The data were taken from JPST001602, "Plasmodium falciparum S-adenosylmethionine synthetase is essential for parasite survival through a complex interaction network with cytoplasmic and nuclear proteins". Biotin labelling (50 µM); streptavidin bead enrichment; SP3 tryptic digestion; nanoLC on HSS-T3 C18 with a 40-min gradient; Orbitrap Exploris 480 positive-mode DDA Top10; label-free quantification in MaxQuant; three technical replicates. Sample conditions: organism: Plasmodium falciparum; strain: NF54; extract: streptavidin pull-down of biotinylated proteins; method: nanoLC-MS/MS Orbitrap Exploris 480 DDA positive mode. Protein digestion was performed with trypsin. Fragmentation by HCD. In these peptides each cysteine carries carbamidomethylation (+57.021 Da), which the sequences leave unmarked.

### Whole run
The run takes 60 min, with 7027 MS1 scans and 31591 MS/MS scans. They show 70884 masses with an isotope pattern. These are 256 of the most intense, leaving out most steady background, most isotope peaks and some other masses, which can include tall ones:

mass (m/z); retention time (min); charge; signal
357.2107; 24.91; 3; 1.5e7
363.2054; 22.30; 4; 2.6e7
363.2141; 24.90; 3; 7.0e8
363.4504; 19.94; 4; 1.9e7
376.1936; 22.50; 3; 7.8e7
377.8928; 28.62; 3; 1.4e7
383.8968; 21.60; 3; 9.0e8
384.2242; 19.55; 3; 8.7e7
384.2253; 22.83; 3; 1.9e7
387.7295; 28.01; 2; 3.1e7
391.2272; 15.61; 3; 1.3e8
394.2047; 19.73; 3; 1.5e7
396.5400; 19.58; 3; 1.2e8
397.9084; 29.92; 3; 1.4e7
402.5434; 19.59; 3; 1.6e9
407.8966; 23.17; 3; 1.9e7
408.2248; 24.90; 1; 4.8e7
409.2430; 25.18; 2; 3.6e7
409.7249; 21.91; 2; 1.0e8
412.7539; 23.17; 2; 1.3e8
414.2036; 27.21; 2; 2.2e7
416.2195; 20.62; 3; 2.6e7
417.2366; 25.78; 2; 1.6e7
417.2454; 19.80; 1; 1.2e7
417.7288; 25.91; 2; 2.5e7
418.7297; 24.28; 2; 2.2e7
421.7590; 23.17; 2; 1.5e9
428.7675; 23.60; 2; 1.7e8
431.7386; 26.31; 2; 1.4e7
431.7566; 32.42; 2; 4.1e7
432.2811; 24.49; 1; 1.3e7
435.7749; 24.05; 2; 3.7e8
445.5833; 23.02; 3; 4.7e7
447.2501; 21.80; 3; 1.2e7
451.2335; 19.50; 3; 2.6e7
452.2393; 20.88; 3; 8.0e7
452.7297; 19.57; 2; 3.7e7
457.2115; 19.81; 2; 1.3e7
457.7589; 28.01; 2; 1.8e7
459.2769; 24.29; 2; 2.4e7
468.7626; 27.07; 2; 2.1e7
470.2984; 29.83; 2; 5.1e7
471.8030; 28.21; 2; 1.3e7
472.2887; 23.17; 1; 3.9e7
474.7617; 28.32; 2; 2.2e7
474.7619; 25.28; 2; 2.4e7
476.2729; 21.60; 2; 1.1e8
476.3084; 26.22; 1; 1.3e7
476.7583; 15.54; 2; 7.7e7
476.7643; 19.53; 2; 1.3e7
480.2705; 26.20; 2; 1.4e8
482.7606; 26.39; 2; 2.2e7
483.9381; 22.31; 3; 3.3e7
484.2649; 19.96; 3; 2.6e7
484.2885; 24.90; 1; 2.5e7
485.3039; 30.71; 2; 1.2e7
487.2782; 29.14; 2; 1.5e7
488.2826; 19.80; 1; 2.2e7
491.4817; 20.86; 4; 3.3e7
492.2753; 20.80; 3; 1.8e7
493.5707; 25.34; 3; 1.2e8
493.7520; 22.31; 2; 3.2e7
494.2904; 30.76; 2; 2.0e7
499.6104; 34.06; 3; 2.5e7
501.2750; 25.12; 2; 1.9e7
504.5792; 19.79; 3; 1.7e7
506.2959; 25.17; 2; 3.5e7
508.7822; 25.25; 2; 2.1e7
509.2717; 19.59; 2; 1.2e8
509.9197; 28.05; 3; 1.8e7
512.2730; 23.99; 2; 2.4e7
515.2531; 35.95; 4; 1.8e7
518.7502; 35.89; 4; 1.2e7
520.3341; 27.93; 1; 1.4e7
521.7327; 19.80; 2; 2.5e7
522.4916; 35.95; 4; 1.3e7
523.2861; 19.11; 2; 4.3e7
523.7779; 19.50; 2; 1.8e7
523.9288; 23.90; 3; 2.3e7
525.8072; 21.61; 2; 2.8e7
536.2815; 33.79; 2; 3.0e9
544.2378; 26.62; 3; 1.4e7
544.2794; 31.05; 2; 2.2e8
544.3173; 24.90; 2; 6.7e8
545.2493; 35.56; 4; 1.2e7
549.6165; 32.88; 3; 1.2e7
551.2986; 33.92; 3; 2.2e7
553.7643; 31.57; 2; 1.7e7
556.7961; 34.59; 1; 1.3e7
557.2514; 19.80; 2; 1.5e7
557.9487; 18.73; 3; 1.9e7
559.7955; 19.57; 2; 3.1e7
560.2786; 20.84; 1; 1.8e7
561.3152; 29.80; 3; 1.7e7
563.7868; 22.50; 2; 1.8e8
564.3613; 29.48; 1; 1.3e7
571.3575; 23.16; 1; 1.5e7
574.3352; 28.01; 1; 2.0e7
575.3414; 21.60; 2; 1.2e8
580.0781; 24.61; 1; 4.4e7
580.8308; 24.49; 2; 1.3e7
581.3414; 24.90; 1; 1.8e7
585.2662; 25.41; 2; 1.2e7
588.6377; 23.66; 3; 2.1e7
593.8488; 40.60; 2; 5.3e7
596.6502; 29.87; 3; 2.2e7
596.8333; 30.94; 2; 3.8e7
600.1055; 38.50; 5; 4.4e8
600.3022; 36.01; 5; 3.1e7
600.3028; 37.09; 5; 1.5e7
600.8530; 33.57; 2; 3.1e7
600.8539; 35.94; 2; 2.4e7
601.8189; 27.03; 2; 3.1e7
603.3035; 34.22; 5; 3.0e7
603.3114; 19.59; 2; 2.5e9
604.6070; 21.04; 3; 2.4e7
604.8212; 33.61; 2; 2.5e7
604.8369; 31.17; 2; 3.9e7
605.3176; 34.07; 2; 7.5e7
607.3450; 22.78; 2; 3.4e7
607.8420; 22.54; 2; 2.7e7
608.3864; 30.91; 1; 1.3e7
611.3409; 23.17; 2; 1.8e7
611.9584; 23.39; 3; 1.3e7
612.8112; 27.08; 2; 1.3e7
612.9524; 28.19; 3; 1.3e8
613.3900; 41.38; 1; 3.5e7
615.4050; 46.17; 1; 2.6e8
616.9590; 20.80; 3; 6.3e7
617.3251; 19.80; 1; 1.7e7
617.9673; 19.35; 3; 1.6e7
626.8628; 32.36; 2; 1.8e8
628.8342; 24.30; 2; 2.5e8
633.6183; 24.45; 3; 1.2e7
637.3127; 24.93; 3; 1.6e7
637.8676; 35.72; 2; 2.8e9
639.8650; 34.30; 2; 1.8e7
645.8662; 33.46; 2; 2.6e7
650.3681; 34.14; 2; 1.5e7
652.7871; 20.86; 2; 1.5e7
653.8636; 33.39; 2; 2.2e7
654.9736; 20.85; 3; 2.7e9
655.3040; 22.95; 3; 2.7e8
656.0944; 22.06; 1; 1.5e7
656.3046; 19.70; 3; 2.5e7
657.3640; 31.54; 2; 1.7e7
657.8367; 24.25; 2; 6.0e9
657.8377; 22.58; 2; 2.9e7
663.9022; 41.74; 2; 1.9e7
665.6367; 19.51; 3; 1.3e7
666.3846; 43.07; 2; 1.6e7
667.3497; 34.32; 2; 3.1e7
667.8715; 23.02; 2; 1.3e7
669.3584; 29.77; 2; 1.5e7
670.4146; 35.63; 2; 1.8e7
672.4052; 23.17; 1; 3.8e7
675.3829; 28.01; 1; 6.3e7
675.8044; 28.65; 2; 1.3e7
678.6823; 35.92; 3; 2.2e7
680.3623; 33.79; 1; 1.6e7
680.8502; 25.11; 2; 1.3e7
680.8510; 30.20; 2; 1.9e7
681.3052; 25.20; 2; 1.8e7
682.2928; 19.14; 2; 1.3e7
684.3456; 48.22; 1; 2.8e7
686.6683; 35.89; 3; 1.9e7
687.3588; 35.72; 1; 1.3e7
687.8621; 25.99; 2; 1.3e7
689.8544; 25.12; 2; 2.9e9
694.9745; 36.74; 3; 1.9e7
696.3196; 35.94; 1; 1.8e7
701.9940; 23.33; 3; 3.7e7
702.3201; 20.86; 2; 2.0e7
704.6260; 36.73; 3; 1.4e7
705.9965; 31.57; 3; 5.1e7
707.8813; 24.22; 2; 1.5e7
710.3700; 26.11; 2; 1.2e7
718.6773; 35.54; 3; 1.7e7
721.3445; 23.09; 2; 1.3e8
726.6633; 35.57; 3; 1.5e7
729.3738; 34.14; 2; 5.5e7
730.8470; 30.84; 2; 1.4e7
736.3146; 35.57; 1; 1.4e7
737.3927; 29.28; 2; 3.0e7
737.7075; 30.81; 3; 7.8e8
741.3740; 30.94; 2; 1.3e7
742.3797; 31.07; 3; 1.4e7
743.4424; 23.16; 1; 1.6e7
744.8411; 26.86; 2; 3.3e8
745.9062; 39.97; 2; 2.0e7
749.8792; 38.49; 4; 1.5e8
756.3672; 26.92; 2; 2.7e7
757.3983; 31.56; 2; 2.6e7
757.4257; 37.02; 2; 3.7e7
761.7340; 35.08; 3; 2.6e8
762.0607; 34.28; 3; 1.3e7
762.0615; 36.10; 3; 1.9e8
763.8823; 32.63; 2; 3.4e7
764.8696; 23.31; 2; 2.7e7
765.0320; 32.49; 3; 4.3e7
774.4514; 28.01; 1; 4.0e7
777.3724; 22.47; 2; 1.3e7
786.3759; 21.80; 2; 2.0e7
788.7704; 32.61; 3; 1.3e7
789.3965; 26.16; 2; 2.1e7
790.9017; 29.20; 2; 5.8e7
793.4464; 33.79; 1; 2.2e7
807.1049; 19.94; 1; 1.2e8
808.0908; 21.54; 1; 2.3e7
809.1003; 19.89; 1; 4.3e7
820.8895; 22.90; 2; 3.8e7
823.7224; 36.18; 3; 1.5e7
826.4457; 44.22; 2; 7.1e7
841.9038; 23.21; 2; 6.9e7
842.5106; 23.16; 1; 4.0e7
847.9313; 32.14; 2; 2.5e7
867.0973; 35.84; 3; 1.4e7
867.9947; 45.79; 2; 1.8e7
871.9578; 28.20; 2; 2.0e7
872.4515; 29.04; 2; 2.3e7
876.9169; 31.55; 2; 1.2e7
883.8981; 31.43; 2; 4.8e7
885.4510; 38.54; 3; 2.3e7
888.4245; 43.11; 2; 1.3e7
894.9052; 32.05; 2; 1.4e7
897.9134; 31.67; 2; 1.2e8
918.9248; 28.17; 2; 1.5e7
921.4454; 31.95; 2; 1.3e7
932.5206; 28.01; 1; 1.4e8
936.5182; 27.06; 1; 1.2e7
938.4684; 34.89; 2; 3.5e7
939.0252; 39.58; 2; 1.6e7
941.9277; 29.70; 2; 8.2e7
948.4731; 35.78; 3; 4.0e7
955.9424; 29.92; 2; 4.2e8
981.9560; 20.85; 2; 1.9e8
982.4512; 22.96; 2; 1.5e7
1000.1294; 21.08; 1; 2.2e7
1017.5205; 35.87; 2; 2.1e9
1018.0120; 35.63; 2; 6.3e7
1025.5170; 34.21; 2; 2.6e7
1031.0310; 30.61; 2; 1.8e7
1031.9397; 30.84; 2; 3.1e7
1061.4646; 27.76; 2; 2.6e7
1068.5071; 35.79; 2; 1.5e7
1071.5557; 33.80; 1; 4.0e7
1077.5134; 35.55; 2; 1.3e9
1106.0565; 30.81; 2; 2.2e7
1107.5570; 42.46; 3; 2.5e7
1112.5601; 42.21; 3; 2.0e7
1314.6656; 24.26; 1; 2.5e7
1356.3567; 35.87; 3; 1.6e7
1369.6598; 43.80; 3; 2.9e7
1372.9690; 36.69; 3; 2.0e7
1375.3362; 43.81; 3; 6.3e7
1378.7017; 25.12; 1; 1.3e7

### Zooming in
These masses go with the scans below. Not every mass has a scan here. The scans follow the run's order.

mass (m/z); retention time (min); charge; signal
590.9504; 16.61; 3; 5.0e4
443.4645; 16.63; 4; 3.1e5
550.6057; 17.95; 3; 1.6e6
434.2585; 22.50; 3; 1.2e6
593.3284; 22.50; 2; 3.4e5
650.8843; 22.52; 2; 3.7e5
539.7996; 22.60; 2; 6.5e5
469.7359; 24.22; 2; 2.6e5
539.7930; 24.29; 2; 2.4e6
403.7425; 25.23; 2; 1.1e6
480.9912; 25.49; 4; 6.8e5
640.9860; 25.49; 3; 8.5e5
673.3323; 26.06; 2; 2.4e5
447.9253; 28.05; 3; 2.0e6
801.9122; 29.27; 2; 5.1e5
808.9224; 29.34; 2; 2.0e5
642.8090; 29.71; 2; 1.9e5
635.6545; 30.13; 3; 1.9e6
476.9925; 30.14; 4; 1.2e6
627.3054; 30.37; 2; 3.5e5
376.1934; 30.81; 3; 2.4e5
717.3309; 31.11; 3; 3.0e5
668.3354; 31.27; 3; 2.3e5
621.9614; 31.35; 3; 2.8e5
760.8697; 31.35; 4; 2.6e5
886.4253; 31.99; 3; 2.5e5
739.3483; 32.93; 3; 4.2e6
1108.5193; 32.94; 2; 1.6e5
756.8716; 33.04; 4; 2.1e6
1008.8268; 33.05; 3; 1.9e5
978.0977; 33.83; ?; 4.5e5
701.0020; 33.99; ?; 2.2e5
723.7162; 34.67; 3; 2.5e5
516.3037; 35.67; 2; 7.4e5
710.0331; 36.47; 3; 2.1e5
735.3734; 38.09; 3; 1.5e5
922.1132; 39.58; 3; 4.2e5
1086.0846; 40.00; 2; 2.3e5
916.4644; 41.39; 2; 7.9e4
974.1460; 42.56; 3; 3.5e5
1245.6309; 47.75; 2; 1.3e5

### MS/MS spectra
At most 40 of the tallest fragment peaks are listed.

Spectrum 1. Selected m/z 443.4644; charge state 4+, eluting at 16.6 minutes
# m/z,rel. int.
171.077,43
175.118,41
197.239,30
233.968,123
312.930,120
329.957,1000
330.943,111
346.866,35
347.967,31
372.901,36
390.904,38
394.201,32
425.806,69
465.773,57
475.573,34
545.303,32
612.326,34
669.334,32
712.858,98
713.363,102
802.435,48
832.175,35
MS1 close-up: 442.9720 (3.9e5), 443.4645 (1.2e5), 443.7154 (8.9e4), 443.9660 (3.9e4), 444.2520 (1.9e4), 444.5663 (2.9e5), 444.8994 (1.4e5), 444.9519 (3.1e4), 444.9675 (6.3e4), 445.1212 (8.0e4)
First choice: MNTSDYEKEKLQER (0.90)
Fragment annotation:
- y(1), 175.118
- y(7)²⁺, 465.773
- y(11)³⁺, 475.573
- y(4), 545.303
- y(10)²⁺, 669.334
- y(11)²⁺, 712.858
- y(11)²⁺ iso1, 713.363
- y(6), 802.435

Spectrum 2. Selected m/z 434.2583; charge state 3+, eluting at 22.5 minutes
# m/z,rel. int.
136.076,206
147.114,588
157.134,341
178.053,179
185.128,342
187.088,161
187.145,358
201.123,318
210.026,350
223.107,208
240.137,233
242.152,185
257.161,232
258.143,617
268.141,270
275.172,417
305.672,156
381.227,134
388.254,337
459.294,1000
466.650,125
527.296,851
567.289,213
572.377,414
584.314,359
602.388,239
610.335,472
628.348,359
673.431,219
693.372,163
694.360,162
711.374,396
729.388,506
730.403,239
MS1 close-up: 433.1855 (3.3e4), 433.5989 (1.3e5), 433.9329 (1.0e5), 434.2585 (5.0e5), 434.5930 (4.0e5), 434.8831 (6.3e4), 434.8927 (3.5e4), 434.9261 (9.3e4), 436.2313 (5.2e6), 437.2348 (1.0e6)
First choice: QRLETTLALQK (0.99)
Fragment annotation:
- y(1), 147.114
- int LA-CO, 157.134
- int LA, 185.128
- int LQ, 242.152
- y(2)-H2O, 257.161
- y(2)-NH3, 258.143
- b(2)-NH3, 268.141
- y(2), 275.172
- b(5)-H2O²⁺, 305.672
- b(3)-NH3, 381.227
- y(3), 388.254
- y(4), 459.294
- b(4), 527.296
- y(5), 572.377
- b(5)-H2O, 610.335
- b(5), 628.348
- y(6), 673.431
- b(6)-H2O, 711.374
- b(6), 729.388

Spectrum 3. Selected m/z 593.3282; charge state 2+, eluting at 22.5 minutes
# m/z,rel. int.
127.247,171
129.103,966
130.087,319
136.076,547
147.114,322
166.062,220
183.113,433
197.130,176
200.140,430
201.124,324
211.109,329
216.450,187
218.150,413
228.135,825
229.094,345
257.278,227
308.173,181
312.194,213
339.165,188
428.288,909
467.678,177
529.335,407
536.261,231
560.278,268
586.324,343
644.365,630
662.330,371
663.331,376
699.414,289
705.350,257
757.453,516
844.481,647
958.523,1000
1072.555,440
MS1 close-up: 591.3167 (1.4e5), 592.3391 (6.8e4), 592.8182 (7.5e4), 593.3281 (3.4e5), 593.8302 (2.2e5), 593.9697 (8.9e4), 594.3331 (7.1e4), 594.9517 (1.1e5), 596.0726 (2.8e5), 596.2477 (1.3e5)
First choice: INNSLDTPIAK (0.99)
Fragment annotation:
- y(1)-H2O, 129.103
- y(1)-NH3, 130.087
- y(1), 147.114
- a(2), 200.140
- y(2)-NH3, 201.124
- b(2)-NH3, 211.109
- y(2), 218.150
- b(2), 228.135
- int NN, 229.094
- int TPI, 312.194
- y(4), 428.288
- y(5), 529.335
- y(6), 644.365
- y(7), 757.453
- y(8), 844.481
- y(9), 958.523
- y(10), 1072.555

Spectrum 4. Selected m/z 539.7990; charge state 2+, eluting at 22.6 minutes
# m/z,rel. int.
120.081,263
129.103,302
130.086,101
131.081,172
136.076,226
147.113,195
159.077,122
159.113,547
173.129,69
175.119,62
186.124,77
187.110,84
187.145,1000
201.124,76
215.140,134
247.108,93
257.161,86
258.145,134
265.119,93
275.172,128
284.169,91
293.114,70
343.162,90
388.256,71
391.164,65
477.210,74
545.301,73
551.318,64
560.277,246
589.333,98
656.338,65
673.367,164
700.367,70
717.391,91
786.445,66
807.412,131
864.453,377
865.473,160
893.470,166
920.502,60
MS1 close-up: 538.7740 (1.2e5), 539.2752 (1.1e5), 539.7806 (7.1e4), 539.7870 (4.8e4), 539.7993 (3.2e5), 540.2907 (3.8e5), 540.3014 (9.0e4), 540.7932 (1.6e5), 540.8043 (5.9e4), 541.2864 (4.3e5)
First choice: TIFQNSIQK (0.99)
Fragment annotation:
- imm F, 120.081
- y(1)-H2O, 129.103
- y(1)-NH3, 130.086
- y(1), 147.113
- int SI-CO, 173.129
- a(2), 187.145
- int SI, 201.124
- b(2), 215.140
- y(2)-H2O, 257.161
- y(2)-NH3, 258.145
- y(2), 275.172
- y(3), 388.256
- int FQNS, 477.210
- y(5), 589.333
- y(6)-NH3, 700.367
- y(6), 717.391
- y(7), 864.453

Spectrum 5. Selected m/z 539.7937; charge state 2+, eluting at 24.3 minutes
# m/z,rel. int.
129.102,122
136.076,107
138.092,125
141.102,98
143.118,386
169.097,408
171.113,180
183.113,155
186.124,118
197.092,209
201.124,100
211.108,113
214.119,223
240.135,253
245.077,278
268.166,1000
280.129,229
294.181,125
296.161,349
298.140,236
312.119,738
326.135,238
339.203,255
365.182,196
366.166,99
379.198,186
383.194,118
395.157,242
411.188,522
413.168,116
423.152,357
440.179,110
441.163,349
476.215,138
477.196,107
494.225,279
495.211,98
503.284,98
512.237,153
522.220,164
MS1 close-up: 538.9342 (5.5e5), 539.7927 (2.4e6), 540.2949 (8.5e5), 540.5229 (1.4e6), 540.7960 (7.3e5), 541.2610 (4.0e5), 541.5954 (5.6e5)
First choice: AVEYIEKLN (0.90)
Fragment annotation:
- imm Y, 136.076
- a(2), 143.118
- b(2), 171.113
- y(4), 503.284

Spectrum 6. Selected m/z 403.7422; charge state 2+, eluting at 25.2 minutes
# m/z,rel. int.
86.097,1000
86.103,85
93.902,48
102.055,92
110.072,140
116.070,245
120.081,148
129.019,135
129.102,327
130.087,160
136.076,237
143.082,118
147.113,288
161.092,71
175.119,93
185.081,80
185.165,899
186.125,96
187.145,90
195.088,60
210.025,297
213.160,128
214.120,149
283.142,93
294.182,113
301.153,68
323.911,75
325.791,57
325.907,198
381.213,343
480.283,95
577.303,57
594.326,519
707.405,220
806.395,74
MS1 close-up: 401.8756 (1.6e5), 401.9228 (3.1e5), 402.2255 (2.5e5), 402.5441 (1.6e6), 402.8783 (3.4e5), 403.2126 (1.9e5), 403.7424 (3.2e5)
First choice: VINVSFK (0.80); else VLNVSFK (0.20)
Mass alone cannot separate the I and L versions.
Fragment annotation, taking the likeliest candidate:
- imm L/I, 86.097
- imm F, 120.081
- y(1)-H2O, 129.102
- y(1)-NH3, 130.087
- y(1), 147.113
- a(2), 185.165
- int NV-CO, 186.125
- b(2), 213.160
- int NV, 214.120
- int NVS-H2O, 283.142
- y(2), 294.182
- int NVS, 301.153
- y(3), 381.213
- y(4), 480.283
- y(5)-NH3, 577.303
- y(5), 594.326
- y(6), 707.405

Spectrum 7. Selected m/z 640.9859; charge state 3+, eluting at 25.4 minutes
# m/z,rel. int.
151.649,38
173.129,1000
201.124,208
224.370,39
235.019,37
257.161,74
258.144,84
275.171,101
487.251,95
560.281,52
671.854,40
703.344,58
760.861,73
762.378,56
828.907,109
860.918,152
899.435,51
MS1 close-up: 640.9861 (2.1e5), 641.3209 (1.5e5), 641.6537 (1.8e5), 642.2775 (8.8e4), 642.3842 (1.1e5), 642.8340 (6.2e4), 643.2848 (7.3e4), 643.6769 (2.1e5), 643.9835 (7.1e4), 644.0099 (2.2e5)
First choice: SISLDTYIEHM[Oxidation]KPDQK (0.90)
Fragment annotation:
- a(2), 173.129
- b(2), 201.124
- y(2)-H2O, 257.161
- y(2)-NH3, 258.144
- y(2), 275.171
- y(4), 487.251
- y(11)²⁺, 703.344
- y(12)²⁺, 760.861
- y(6), 762.378
- y(14)²⁺, 860.918
- y(7), 899.435

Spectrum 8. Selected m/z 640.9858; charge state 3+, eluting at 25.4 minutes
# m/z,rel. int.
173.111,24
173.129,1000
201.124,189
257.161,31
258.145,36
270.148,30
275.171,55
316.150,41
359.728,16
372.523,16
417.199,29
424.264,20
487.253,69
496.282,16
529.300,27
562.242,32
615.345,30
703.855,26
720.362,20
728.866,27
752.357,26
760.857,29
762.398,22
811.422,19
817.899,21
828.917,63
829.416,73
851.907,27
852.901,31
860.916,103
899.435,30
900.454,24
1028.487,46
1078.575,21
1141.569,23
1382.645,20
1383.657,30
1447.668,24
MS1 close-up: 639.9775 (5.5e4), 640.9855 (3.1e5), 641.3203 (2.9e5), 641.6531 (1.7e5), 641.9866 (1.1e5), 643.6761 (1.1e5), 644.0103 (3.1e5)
Same precursor as scan 7 and at about the same time. Shared peaks include that scan's b(2), y(2), y(4), y(7), y(12)²⁺ and y(14)²⁺.
First choice: SISLDTYIEHM[Oxidation]KPDQK (0.99)
Fragment annotation:
- a(2), 173.129
- b(2), 201.124
- y(2)-H2O, 257.161
- y(2)-NH3, 258.145
- b(3)-H2O, 270.148
- y(2), 275.171
- int SLD, 316.150
- int SLDT, 417.199
- y(4), 487.253
- y(5), 615.345
- y(12)²⁺, 760.857
- y(14)-CH4SO²⁺, 828.917
- y(14)-CH4SO²⁺ iso1, 829.416
- y(14)-H2O²⁺, 851.907
- y(14)²⁺, 860.916
- y(7), 899.435
- y(8), 1028.487
- y(9), 1141.569

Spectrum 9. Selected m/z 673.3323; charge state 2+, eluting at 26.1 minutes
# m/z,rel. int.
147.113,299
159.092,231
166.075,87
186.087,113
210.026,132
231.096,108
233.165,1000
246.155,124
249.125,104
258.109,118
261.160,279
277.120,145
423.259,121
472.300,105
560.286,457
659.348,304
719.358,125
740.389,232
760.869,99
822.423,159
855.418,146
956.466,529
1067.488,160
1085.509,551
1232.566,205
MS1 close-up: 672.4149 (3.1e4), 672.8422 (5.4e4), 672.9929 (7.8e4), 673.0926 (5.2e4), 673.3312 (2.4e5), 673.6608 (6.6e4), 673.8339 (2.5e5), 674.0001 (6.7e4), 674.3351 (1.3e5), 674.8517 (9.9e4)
First choice: IFETDSTEYIK (0.99)
Fragment annotation:
- y(1), 147.113
- int ET, 231.096
- a(2), 233.165
- int FE-CO, 249.125
- b(2), 261.160
- int FE, 277.120
- y(3), 423.259
- y(6), 740.389
- y(7), 855.418
- y(8), 956.466
- y(9)-H2O, 1067.488
- y(9), 1085.509
- y(10), 1232.566

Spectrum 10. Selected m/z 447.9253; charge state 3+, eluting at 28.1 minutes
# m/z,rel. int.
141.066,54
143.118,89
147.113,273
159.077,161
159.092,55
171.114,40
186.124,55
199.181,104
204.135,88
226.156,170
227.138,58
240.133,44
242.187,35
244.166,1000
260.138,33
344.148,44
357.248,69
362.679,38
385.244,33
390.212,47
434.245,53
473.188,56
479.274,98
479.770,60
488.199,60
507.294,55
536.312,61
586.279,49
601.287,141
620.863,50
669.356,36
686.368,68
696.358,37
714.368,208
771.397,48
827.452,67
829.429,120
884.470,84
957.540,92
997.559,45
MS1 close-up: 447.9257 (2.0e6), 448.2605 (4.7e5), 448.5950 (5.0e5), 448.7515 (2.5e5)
First choice: TGLIKEDDLIPK (0.99)
Fragment annotation:
- b(2)-H2O, 141.066
- int GL-CO, 143.118
- y(1), 147.113
- b(2), 159.077
- int GL, 171.114
- y(2)-H2O, 226.156
- y(2)-NH3, 227.138
- int IK, 242.187
- y(2), 244.166
- int DDL, 344.148
- y(3), 357.248
- b(4), 385.244
- int EDDL, 473.188
- y(8)²⁺, 479.274
- int KEDD, 488.199
- y(11)²⁺, 620.863
- y(7), 829.429
- y(8), 957.540

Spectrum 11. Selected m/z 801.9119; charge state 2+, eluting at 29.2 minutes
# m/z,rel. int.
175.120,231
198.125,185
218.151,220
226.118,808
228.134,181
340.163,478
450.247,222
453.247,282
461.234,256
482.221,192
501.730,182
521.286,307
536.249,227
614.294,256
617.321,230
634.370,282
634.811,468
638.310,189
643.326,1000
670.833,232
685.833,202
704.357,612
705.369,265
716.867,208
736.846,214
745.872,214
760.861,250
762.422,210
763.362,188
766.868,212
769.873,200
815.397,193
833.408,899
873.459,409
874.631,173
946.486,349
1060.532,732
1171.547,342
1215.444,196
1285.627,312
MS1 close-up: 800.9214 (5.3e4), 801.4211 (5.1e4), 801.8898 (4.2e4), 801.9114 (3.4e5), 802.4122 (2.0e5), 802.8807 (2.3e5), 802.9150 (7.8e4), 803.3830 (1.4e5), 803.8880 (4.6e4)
First choice: LGFPQNIESGVDQAK (0.99)
Fragment annotation:
- int PQ-CO, 198.125
- y(2), 218.151
- int PQ, 226.118
- int NI, 228.134
- int PQN, 340.163
- int PQNI, 453.247
- y(4), 461.234
- y(6), 617.321
- y(12)-NH3²⁺, 634.811
- y(12)²⁺, 643.326
- y(7), 704.357
- y(13)²⁺, 716.867
- y(14)-NH3²⁺, 736.846
- y(8)-H2O, 815.397
- y(8), 833.408
- y(9), 946.486
- y(10), 1060.532
- y(11)-NH3, 1171.547
- y(12), 1285.627

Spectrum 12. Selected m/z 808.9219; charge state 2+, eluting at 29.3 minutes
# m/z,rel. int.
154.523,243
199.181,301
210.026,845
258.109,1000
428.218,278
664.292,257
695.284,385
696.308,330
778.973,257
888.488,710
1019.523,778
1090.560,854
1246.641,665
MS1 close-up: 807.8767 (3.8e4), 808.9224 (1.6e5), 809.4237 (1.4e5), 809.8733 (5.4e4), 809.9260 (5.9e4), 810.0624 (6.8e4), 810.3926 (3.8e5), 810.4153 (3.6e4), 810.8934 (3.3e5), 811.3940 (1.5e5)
First choice: AADIGVAMGINGTEVAK (0.90)
Fragment annotation:
- b(3), 258.109
- b(5), 428.218
- y(9), 888.488
- y(10), 1019.523
- y(11), 1090.560
- y(13), 1246.641

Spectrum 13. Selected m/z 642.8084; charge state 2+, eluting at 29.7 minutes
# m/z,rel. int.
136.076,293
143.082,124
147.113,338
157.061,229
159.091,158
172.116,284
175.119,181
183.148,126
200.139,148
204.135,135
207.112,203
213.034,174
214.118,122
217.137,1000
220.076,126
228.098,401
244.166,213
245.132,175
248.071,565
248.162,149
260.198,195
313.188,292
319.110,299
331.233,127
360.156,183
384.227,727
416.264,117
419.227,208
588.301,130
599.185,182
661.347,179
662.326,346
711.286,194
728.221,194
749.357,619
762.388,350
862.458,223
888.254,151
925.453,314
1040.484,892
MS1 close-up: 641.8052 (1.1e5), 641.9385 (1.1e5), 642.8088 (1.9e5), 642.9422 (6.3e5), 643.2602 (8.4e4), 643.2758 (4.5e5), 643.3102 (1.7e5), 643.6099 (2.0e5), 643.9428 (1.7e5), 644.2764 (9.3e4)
First choice: MIDYTNMLQR (0.99)
Fragment annotation:
- imm Y, 136.076
- y(1), 175.119
- a(2), 217.137
- b(2), 245.132
- b(3), 360.156
- y(3), 416.264
- y(5), 661.347
- y(6), 762.388
- y(7), 925.453
- y(8), 1040.484

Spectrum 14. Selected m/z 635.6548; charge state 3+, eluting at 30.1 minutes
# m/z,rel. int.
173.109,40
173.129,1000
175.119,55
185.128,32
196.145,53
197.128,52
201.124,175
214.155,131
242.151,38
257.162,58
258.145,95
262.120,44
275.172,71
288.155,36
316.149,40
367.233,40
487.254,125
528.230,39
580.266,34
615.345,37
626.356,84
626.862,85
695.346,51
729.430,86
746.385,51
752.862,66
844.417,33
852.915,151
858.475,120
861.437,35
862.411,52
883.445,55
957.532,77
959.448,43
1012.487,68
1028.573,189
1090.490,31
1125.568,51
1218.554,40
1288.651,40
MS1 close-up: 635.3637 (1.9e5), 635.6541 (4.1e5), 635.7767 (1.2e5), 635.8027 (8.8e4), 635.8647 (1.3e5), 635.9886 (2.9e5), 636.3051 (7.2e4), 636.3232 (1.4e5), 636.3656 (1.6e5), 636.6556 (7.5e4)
Relative to scan 8, the neutral mass is about 15.99 Da lighter. Shared peaks include that scan's b(2), y(2), y(4) and y(5). Moved by the same mass, divided by the ion's charge: scan 8's y(7) to 883.445, y(8) to 1012.487, y(9) to 1125.568, y(12)²⁺ to 752.862, y(14)²⁺ to 852.915.
First choice: SISLDTYIEHMKPDQK (0.99)
Fragment annotation:
- a(2), 173.129
- b(2), 201.124
- y(2)-H2O, 257.162
- y(2)-NH3, 258.145
- y(2), 275.172
- b(3), 288.155
- int SLD, 316.149
- y(4), 487.254
- y(5), 615.345
- y(11)²⁺, 695.346
- y(6), 746.385
- y(12)²⁺, 752.862
- y(14)²⁺, 852.915
- y(7), 883.445
- y(8), 1012.487
- y(9), 1125.568

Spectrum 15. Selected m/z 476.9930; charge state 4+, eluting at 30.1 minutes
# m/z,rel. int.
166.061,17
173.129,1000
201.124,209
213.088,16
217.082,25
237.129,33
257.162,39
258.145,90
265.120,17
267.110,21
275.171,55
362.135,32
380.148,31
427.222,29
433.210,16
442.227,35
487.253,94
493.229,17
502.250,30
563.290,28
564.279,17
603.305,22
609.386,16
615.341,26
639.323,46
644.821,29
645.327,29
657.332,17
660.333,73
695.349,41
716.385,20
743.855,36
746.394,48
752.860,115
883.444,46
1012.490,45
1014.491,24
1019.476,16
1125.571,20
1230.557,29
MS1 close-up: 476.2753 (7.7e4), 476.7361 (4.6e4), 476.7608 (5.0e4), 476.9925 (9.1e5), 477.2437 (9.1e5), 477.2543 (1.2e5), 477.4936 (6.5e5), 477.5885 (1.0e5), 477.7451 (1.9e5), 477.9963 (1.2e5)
Same neutral mass as scan 14, at another charge and at about the same time. Shared peaks include scan 14's y(4), y(5), y(6), y(7), y(8), y(9), y(11)²⁺ and y(12)²⁺.
First choice: SISLDTYIEHMKPDQK (0.99)
Fragment annotation:
- a(2), 173.129
- b(2), 201.124
- int PD, 213.088
- int DT, 217.082
- y(2)-H2O, 257.162
- y(2)-NH3, 258.145
- int TY, 265.120
- int EH, 267.110
- y(2), 275.171
- int DTY-H2O, 362.135
- int DTY, 380.148
- y(7)²⁺, 442.227
- y(4), 487.253
- int LDTY, 493.229
- y(12)³⁺, 502.250
- y(9)²⁺, 563.290
- y(5), 615.341
- y(10)²⁺, 644.821
- y(10)²⁺ iso1, 645.327
- y(11)²⁺, 695.349
- y(12)-H2O²⁺, 743.855
- y(6), 746.394
- y(12)²⁺, 752.860
- y(7), 883.444
- y(8), 1012.490
- y(9), 1125.571

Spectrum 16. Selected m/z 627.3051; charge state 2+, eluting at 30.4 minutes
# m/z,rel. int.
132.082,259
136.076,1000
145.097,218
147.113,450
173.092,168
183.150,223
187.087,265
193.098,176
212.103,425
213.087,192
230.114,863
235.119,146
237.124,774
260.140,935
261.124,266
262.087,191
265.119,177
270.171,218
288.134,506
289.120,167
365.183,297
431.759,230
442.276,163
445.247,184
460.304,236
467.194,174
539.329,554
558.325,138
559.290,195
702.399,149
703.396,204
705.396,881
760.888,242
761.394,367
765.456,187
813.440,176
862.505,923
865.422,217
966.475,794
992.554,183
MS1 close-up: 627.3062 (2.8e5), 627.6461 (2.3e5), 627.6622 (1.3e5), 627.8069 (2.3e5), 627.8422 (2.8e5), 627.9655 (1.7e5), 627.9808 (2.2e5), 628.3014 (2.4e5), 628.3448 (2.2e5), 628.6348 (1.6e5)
First choice: TWTCPFSNIK (0.90)
Fragment annotation:
- y(1), 147.113
- a(2), 260.140
- b(2), 288.134
- int PFSNI, 559.290
- y(6), 705.396
- y(7), 865.422
- y(8), 966.475

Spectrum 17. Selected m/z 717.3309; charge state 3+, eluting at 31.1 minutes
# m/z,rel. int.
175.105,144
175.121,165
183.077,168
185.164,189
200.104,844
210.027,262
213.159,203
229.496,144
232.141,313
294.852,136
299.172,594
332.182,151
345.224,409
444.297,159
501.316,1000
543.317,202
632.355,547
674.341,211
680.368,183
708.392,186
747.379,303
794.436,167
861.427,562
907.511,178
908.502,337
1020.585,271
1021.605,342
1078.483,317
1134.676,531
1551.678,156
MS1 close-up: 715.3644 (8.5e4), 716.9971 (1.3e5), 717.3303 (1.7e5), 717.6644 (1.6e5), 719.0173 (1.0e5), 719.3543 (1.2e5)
First choice: TTDDKLYSFGCNDMGVLGR picked at isotope +1 (0.99)
Fragment annotation:
- a(2), 175.105
- y(1), 175.121
- int VL-CO, 185.164
- int VL, 213.159
- y(2), 232.141
- y(3), 345.224
- y(4), 444.297
- y(5), 501.316
- y(6), 632.355
- b(6), 674.341
- y(7), 747.379
- y(8), 861.427
- y(10), 1078.483

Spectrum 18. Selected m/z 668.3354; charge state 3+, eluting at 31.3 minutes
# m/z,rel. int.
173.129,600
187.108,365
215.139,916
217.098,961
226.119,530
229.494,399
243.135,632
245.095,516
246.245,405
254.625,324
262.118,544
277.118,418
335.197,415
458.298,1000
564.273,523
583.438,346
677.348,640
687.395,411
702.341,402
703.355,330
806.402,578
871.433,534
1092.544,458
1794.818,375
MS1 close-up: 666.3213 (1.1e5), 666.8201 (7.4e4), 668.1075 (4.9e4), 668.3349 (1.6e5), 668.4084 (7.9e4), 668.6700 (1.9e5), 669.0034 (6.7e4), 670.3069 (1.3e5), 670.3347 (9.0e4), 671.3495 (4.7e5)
First choice: FNPQLHEAIFEINDSTK (0.90)
Fragment annotation:
- int EI-CO, 215.139
- y(4)-NH3²⁺, 217.098
- int PQ, 226.119
- int EI, 243.135
- b(2)-NH3, 245.095
- b(2), 262.118
- int FE, 277.118
- y(3), 335.197
- y(5), 564.273
- y(6), 677.348
- y(12)²⁺, 702.341
- y(7), 806.402
- y(15)²⁺, 871.433

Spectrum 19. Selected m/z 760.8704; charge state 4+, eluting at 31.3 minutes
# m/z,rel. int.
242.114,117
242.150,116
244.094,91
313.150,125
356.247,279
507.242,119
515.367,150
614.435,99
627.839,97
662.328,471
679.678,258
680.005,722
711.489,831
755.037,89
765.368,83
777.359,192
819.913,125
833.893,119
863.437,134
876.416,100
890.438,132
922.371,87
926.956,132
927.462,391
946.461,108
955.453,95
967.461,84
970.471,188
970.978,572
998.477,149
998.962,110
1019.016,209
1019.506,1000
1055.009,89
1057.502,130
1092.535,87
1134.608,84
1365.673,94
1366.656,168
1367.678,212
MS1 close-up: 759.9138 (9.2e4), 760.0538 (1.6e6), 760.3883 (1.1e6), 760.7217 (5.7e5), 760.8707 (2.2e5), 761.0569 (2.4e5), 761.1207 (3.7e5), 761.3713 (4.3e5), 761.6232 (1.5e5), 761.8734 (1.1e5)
First choice: SSQDYM[Oxidation]NNELTYGAHNYDPIPVVLKR (0.60)
Fragment annotation:
- y(6)²⁺, 356.247
- y(4), 515.367
- y(5), 614.435
- y(6), 711.489

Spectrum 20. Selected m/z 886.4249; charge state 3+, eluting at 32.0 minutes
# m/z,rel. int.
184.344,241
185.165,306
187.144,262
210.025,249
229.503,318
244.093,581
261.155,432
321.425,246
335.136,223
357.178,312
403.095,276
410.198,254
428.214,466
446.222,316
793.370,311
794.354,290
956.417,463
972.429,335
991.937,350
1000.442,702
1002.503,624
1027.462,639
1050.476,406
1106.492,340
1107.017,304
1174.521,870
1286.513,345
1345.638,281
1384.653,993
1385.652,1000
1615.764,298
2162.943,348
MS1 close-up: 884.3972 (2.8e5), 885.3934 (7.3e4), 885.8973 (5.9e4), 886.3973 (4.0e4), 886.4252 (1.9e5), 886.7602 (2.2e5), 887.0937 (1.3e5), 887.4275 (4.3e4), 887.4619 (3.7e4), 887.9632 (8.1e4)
First choice: SSSLALVGTNNNDPIFAYCEKDNK (0.90)
Fragment annotation:
- b(3)-H2O, 244.093
- y(2), 261.155
- b(4)-H2O, 357.178
- b(5)-H2O, 428.214
- b(5), 446.222
- y(7), 956.417
- y(17)-NH3²⁺, 991.937
- y(17)²⁺, 1000.442
- y(8), 1027.462
- y(9), 1174.521
- y(11), 1384.653
- y(11) iso1, 1385.652

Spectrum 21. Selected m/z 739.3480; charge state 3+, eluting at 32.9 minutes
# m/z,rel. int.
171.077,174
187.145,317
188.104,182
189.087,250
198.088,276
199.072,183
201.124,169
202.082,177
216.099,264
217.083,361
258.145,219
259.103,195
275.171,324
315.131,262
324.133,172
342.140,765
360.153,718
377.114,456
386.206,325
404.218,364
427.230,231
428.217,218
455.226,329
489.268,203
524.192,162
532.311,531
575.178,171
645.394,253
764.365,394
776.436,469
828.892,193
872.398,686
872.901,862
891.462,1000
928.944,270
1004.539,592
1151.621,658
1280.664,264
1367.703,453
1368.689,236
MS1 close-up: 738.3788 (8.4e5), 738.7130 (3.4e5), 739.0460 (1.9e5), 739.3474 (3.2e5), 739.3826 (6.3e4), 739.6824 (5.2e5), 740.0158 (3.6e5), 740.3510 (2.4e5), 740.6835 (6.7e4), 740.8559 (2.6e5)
First choice: GSNTISECSEFIDMLKEQK (0.99)
Fragment annotation:
- int NT-CO, 188.104
- int SE-CO, 189.087
- int NT-H2O, 198.088
- int SE-H2O, 199.072
- int IS, 201.124
- int SN, 202.082
- int NT, 216.099
- int SE, 217.083
- y(2)-NH3, 258.145
- b(3), 259.103
- y(2), 275.171
- b(4)-H2O, 342.140
- b(4), 360.153
- int SEC, 377.114
- y(3)-H2O, 386.206
- y(3), 404.218
- b(5)-H2O, 455.226
- y(4), 532.311
- y(5), 645.394
- y(12)²⁺, 764.365
- y(6), 776.436
- y(13)²⁺, 828.892
- y(14)²⁺, 872.398
- y(14)²⁺ iso1, 872.901
- y(7), 891.462
- y(15)²⁺, 928.944
- y(8), 1004.539
- y(9), 1151.621
- y(10), 1280.664
- y(11), 1367.703

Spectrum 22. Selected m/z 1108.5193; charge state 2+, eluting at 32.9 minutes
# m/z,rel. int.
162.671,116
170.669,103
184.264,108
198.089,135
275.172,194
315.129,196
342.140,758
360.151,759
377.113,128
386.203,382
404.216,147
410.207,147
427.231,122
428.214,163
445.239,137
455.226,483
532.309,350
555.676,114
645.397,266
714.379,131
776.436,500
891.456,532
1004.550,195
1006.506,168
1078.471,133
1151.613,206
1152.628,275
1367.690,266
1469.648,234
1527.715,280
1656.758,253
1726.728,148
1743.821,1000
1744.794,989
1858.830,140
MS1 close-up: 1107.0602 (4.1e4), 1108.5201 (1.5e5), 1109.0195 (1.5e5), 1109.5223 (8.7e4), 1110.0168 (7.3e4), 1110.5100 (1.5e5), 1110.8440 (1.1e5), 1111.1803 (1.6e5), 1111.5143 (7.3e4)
The same neutral mass as scan 21, at another charge and at about the same time. Shared peaks include scan 21's y(3), y(4), y(5), y(6), y(7), y(8), y(9) and y(11).
First choice: GSNTISECSEFIDMLKEQK (0.99)
Fragment annotation:
- y(2), 275.172
- b(4)-H2O, 342.140
- b(4), 360.151
- int SEC, 377.113
- y(3)-H2O, 386.203
- y(3), 404.216
- b(5)-H2O, 455.226
- y(4), 532.309
- y(5), 645.397
- y(6), 776.436
- y(7), 891.456
- y(8), 1004.550
- y(9), 1151.613
- y(11), 1367.690
- y(12), 1527.715
- y(13), 1656.758
- y(14), 1743.821

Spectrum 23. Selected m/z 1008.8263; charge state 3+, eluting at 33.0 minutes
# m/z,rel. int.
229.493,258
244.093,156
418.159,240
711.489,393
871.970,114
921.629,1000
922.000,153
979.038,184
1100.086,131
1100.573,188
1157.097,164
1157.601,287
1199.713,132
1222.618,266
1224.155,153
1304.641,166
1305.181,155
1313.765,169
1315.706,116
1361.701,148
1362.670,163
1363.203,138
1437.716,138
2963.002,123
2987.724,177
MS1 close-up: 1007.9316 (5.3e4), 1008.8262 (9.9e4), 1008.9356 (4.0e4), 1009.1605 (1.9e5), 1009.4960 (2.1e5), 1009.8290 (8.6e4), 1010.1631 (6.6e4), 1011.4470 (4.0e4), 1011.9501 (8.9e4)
First choice: SSQDYMNNELTYGAHNYDPIPVVLKR (0.90)
Fragment annotation:
- int QD, 244.093
- b(4), 418.159
- y(6), 711.489
- y(8), 921.629
- y(16)²⁺, 922.000
- y(19)²⁺, 1100.086
- y(20)²⁺, 1157.097
- y(20)²⁺ iso1, 1157.601
- y(10), 1199.713
- y(21)²⁺, 1222.618
- y(11), 1313.765

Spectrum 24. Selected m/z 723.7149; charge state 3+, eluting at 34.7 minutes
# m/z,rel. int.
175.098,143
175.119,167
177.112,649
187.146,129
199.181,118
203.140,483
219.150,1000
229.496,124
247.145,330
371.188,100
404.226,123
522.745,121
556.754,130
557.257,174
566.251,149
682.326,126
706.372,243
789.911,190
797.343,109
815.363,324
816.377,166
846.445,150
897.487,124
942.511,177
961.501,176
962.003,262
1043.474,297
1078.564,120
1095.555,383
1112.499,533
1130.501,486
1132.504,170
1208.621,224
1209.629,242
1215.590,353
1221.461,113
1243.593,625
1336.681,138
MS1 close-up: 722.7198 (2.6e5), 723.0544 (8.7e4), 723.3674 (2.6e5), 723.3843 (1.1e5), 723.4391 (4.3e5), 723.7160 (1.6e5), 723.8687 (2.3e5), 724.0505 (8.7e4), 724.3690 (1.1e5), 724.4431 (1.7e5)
First choice: FVETIELQIGLKDYDTQR picked at isotope +1 (0.99)
Fragment annotation:
- y(1), 175.119
- a(2), 219.150
- b(2), 247.145
- y(3), 404.226
- y(13)²⁺, 789.911
- y(6), 797.343
- y(14)²⁺, 846.445
- y(16)²⁺, 961.501
- y(16)²⁺ iso1, 962.003
- y(9), 1095.555
- y(10), 1208.621
- y(10) iso1, 1209.629
- y(11), 1336.681

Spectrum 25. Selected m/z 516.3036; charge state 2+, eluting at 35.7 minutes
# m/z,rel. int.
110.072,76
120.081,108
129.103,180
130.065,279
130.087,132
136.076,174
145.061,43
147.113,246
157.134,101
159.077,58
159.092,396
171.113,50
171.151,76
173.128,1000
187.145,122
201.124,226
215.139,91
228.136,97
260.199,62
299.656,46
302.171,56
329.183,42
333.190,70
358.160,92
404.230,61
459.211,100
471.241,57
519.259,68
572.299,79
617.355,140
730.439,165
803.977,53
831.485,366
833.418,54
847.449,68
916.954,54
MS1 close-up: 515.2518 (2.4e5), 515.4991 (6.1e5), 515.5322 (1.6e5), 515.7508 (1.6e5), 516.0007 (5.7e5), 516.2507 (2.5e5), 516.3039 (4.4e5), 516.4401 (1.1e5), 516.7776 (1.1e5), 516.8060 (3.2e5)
First choice: SLTLEDIIK (0.99)
Fragment annotation:
- y(1)-H2O, 129.103
- y(1)-NH3, 130.087
- y(1), 147.113
- a(2), 173.128
- int LT-CO, 187.145
- b(2), 201.124
- int LT, 215.139
- y(2), 260.199
- b(3), 302.171
- int LED, 358.160
- int TLED, 459.211
- y(5), 617.355
- y(6), 730.439
- y(7), 831.485

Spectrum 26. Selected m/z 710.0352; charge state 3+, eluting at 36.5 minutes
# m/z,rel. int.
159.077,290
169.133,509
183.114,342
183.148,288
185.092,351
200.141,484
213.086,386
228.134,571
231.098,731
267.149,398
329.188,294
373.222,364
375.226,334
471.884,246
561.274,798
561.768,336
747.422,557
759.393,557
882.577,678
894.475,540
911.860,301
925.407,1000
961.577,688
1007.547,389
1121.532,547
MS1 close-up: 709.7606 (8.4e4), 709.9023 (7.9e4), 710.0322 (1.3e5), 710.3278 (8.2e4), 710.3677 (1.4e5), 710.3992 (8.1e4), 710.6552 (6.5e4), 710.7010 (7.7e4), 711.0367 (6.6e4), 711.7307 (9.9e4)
First choice: GLADKVYFLPVNCEFVEK (0.60)
Fragment annotation:
- y(3), 375.226
- y(9)²⁺, 561.274
- b(8), 894.475
- y(7), 925.407
- b(9), 1007.547
- y(9), 1121.532

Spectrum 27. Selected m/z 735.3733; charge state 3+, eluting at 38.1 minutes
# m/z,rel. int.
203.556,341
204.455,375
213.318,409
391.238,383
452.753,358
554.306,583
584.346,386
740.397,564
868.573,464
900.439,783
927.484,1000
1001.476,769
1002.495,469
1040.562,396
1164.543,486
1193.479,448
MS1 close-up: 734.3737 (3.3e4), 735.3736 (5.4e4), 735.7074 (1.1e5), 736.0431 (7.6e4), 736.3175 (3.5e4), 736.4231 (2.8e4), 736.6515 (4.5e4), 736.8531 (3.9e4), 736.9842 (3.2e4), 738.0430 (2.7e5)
First choice: IKQDVVDELYTCSVYMLK (0.90)
Fragment annotation:
- y(3), 391.238
- y(4), 554.306
- b(5), 584.346
- y(6), 740.397
- y(7), 900.439
- b(8), 927.484
- y(8), 1001.476
- b(9), 1040.562
- y(9), 1164.543

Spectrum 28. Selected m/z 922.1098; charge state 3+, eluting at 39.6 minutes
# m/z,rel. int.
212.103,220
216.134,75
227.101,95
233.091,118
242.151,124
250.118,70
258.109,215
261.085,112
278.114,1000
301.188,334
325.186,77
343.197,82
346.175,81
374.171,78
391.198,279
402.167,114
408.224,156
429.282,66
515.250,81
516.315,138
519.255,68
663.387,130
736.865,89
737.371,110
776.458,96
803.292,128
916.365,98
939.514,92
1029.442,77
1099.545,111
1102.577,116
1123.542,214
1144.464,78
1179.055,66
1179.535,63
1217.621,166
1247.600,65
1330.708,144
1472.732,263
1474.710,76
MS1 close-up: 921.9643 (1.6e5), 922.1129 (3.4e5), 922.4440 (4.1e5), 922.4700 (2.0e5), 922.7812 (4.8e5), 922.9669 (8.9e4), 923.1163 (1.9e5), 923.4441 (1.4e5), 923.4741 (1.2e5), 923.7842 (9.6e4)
First choice: YNIQPNMSDEEIIDYYLFSKPGK (0.99)
Fragment annotation:
- int PN, 212.103
- int SK, 216.134
- int IQ, 242.151
- a(2), 250.118
- b(2)-NH3, 261.085
- b(2), 278.114
- y(3), 301.188
- b(3)-NH3, 374.171
- b(3), 391.198
- y(4), 429.282
- y(5), 516.315
- b(4), 519.255
- y(6), 663.387
- y(7), 776.458
- y(9), 1102.577
- y(19)²⁺, 1123.542
- y(20)-NH3²⁺, 1179.055
- y(10), 1217.621
- y(11), 1330.708

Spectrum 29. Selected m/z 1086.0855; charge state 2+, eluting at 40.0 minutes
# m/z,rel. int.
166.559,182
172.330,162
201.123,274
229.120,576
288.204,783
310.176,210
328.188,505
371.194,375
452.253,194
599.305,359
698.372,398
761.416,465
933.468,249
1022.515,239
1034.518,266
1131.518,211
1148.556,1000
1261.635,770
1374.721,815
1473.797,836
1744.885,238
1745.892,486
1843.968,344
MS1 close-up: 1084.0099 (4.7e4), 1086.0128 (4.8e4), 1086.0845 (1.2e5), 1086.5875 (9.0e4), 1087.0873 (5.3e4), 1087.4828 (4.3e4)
First choice: EVVVGDVVLINTGDSISADLR (0.99)
Fragment annotation:
- a(2), 201.123
- b(2), 229.120
- y(2), 288.204
- b(3)-H2O, 310.176
- b(3), 328.188
- int VVGD, 371.194
- b(6), 599.305
- b(7), 698.372
- y(7), 761.416
- y(9), 933.468
- y(10), 1034.518
- y(11)-NH3, 1131.518
- y(11), 1148.556
- y(12), 1261.635
- y(13), 1374.721
- y(14), 1473.797
- y(17), 1744.885
- y(17) iso1, 1745.892
- y(18), 1843.968

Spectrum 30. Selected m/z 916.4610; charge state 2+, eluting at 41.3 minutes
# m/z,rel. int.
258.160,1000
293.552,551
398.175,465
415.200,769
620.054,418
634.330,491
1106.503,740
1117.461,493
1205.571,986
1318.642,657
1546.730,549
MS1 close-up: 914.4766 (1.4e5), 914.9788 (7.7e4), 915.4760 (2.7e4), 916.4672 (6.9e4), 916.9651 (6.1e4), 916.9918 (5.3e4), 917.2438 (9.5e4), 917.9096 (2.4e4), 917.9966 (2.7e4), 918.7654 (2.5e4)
First choice: WVEVIVEDDLCDIVK (0.90)
Fragment annotation:
- a(2), 258.160
- b(3), 415.200
- y(5), 634.330
- y(9), 1106.503
- y(10), 1205.571
- y(11), 1318.642

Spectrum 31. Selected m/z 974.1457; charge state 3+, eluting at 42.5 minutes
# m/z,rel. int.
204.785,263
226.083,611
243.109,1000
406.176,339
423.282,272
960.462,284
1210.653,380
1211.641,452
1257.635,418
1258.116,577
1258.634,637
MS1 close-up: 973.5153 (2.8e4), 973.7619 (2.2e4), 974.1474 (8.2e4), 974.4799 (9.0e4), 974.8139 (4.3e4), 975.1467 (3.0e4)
First choice: NQYPSDDFVWLDKTPIFTYEEAIK picked at isotope +1 (0.60)
Fragment annotation:
- b(2)-NH3, 226.083
- b(2), 243.109
- b(3), 406.176
- b(16)²⁺, 960.462
- y(10), 1210.653
- y(21)²⁺, 1257.635

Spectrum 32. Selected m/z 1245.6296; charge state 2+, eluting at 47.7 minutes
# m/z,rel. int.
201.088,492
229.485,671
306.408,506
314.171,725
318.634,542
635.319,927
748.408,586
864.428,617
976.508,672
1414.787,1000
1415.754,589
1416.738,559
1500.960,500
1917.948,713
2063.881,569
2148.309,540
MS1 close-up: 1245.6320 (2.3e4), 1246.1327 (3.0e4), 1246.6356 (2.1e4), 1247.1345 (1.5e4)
First choice: EALLFTGDNDPLDILDIGSACLK (0.90)
Fragment annotation:
- b(2), 201.088
- b(3), 314.171
- y(6), 635.319
- y(7), 748.408
- y(9), 976.508
- y(13), 1414.787

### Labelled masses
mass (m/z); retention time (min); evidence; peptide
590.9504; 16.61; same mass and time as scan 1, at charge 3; MNTSDYEKEKLQER
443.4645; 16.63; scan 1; MNTSDYEKEKLQER
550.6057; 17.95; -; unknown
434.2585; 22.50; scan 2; QRLETTLALQK
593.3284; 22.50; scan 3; INNSLDTPIAK
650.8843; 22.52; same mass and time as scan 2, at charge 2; QRLETTLALQK
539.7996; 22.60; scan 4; TIFQNSIQK
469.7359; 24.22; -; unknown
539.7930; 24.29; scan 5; AVEYIEKLN
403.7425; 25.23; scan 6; VINVSFK (I or L uncertain)
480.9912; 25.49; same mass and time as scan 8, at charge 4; SISLDTYIEHM[Oxidation]KPDQK
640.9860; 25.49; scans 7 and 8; SISLDTYIEHM[Oxidation]KPDQK
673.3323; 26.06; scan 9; IFETDSTEYIK
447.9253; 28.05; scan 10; TGLIKEDDLIPK
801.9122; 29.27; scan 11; LGFPQNIESGVDQAK
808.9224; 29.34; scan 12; AADIGVAMGINGTEVAK
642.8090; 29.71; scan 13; MIDYTNMLQR
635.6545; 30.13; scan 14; SISLDTYIEHMKPDQK
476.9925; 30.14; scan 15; SISLDTYIEHMKPDQK
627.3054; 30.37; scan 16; TWTCPFSNIK
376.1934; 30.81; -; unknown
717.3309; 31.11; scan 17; TTDDKLYSFGCNDMGVLGR picked at isotope +1
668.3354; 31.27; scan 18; FNPQLHEAIFEINDSTK
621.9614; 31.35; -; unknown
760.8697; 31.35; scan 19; SSQDYM[Oxidation]NNELTYGAHNYDPIPVVLKR (uncertain)
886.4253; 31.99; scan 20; SSSLALVGTNNNDPIFAYCEKDNK
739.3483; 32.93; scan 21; GSNTISECSEFIDMLKEQK
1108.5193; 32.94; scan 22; GSNTISECSEFIDMLKEQK
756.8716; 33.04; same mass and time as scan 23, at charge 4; SSQDYMNNELTYGAHNYDPIPVVLKR
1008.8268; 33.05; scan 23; SSQDYMNNELTYGAHNYDPIPVVLKR
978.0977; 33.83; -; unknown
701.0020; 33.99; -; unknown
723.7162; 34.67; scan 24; FVETIELQIGLKDYDTQR picked at isotope +1
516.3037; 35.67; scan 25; SLTLEDIIK
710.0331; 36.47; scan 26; GLADKVYFLPVNCEFVEK (uncertain)
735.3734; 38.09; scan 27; IKQDVVDELYTCSVYMLK
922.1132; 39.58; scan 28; YNIQPNMSDEEIIDYYLFSKPGK
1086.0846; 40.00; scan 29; EVVVGDVVLINTGDSISADLR
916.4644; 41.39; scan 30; WVEVIVEDDLCDIVK
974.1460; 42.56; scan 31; NQYPSDDFVWLDKTPIFTYEEAIK picked at isotope +1 (uncertain)
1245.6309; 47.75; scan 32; EALLFTGDNDPLDILDIGSACLK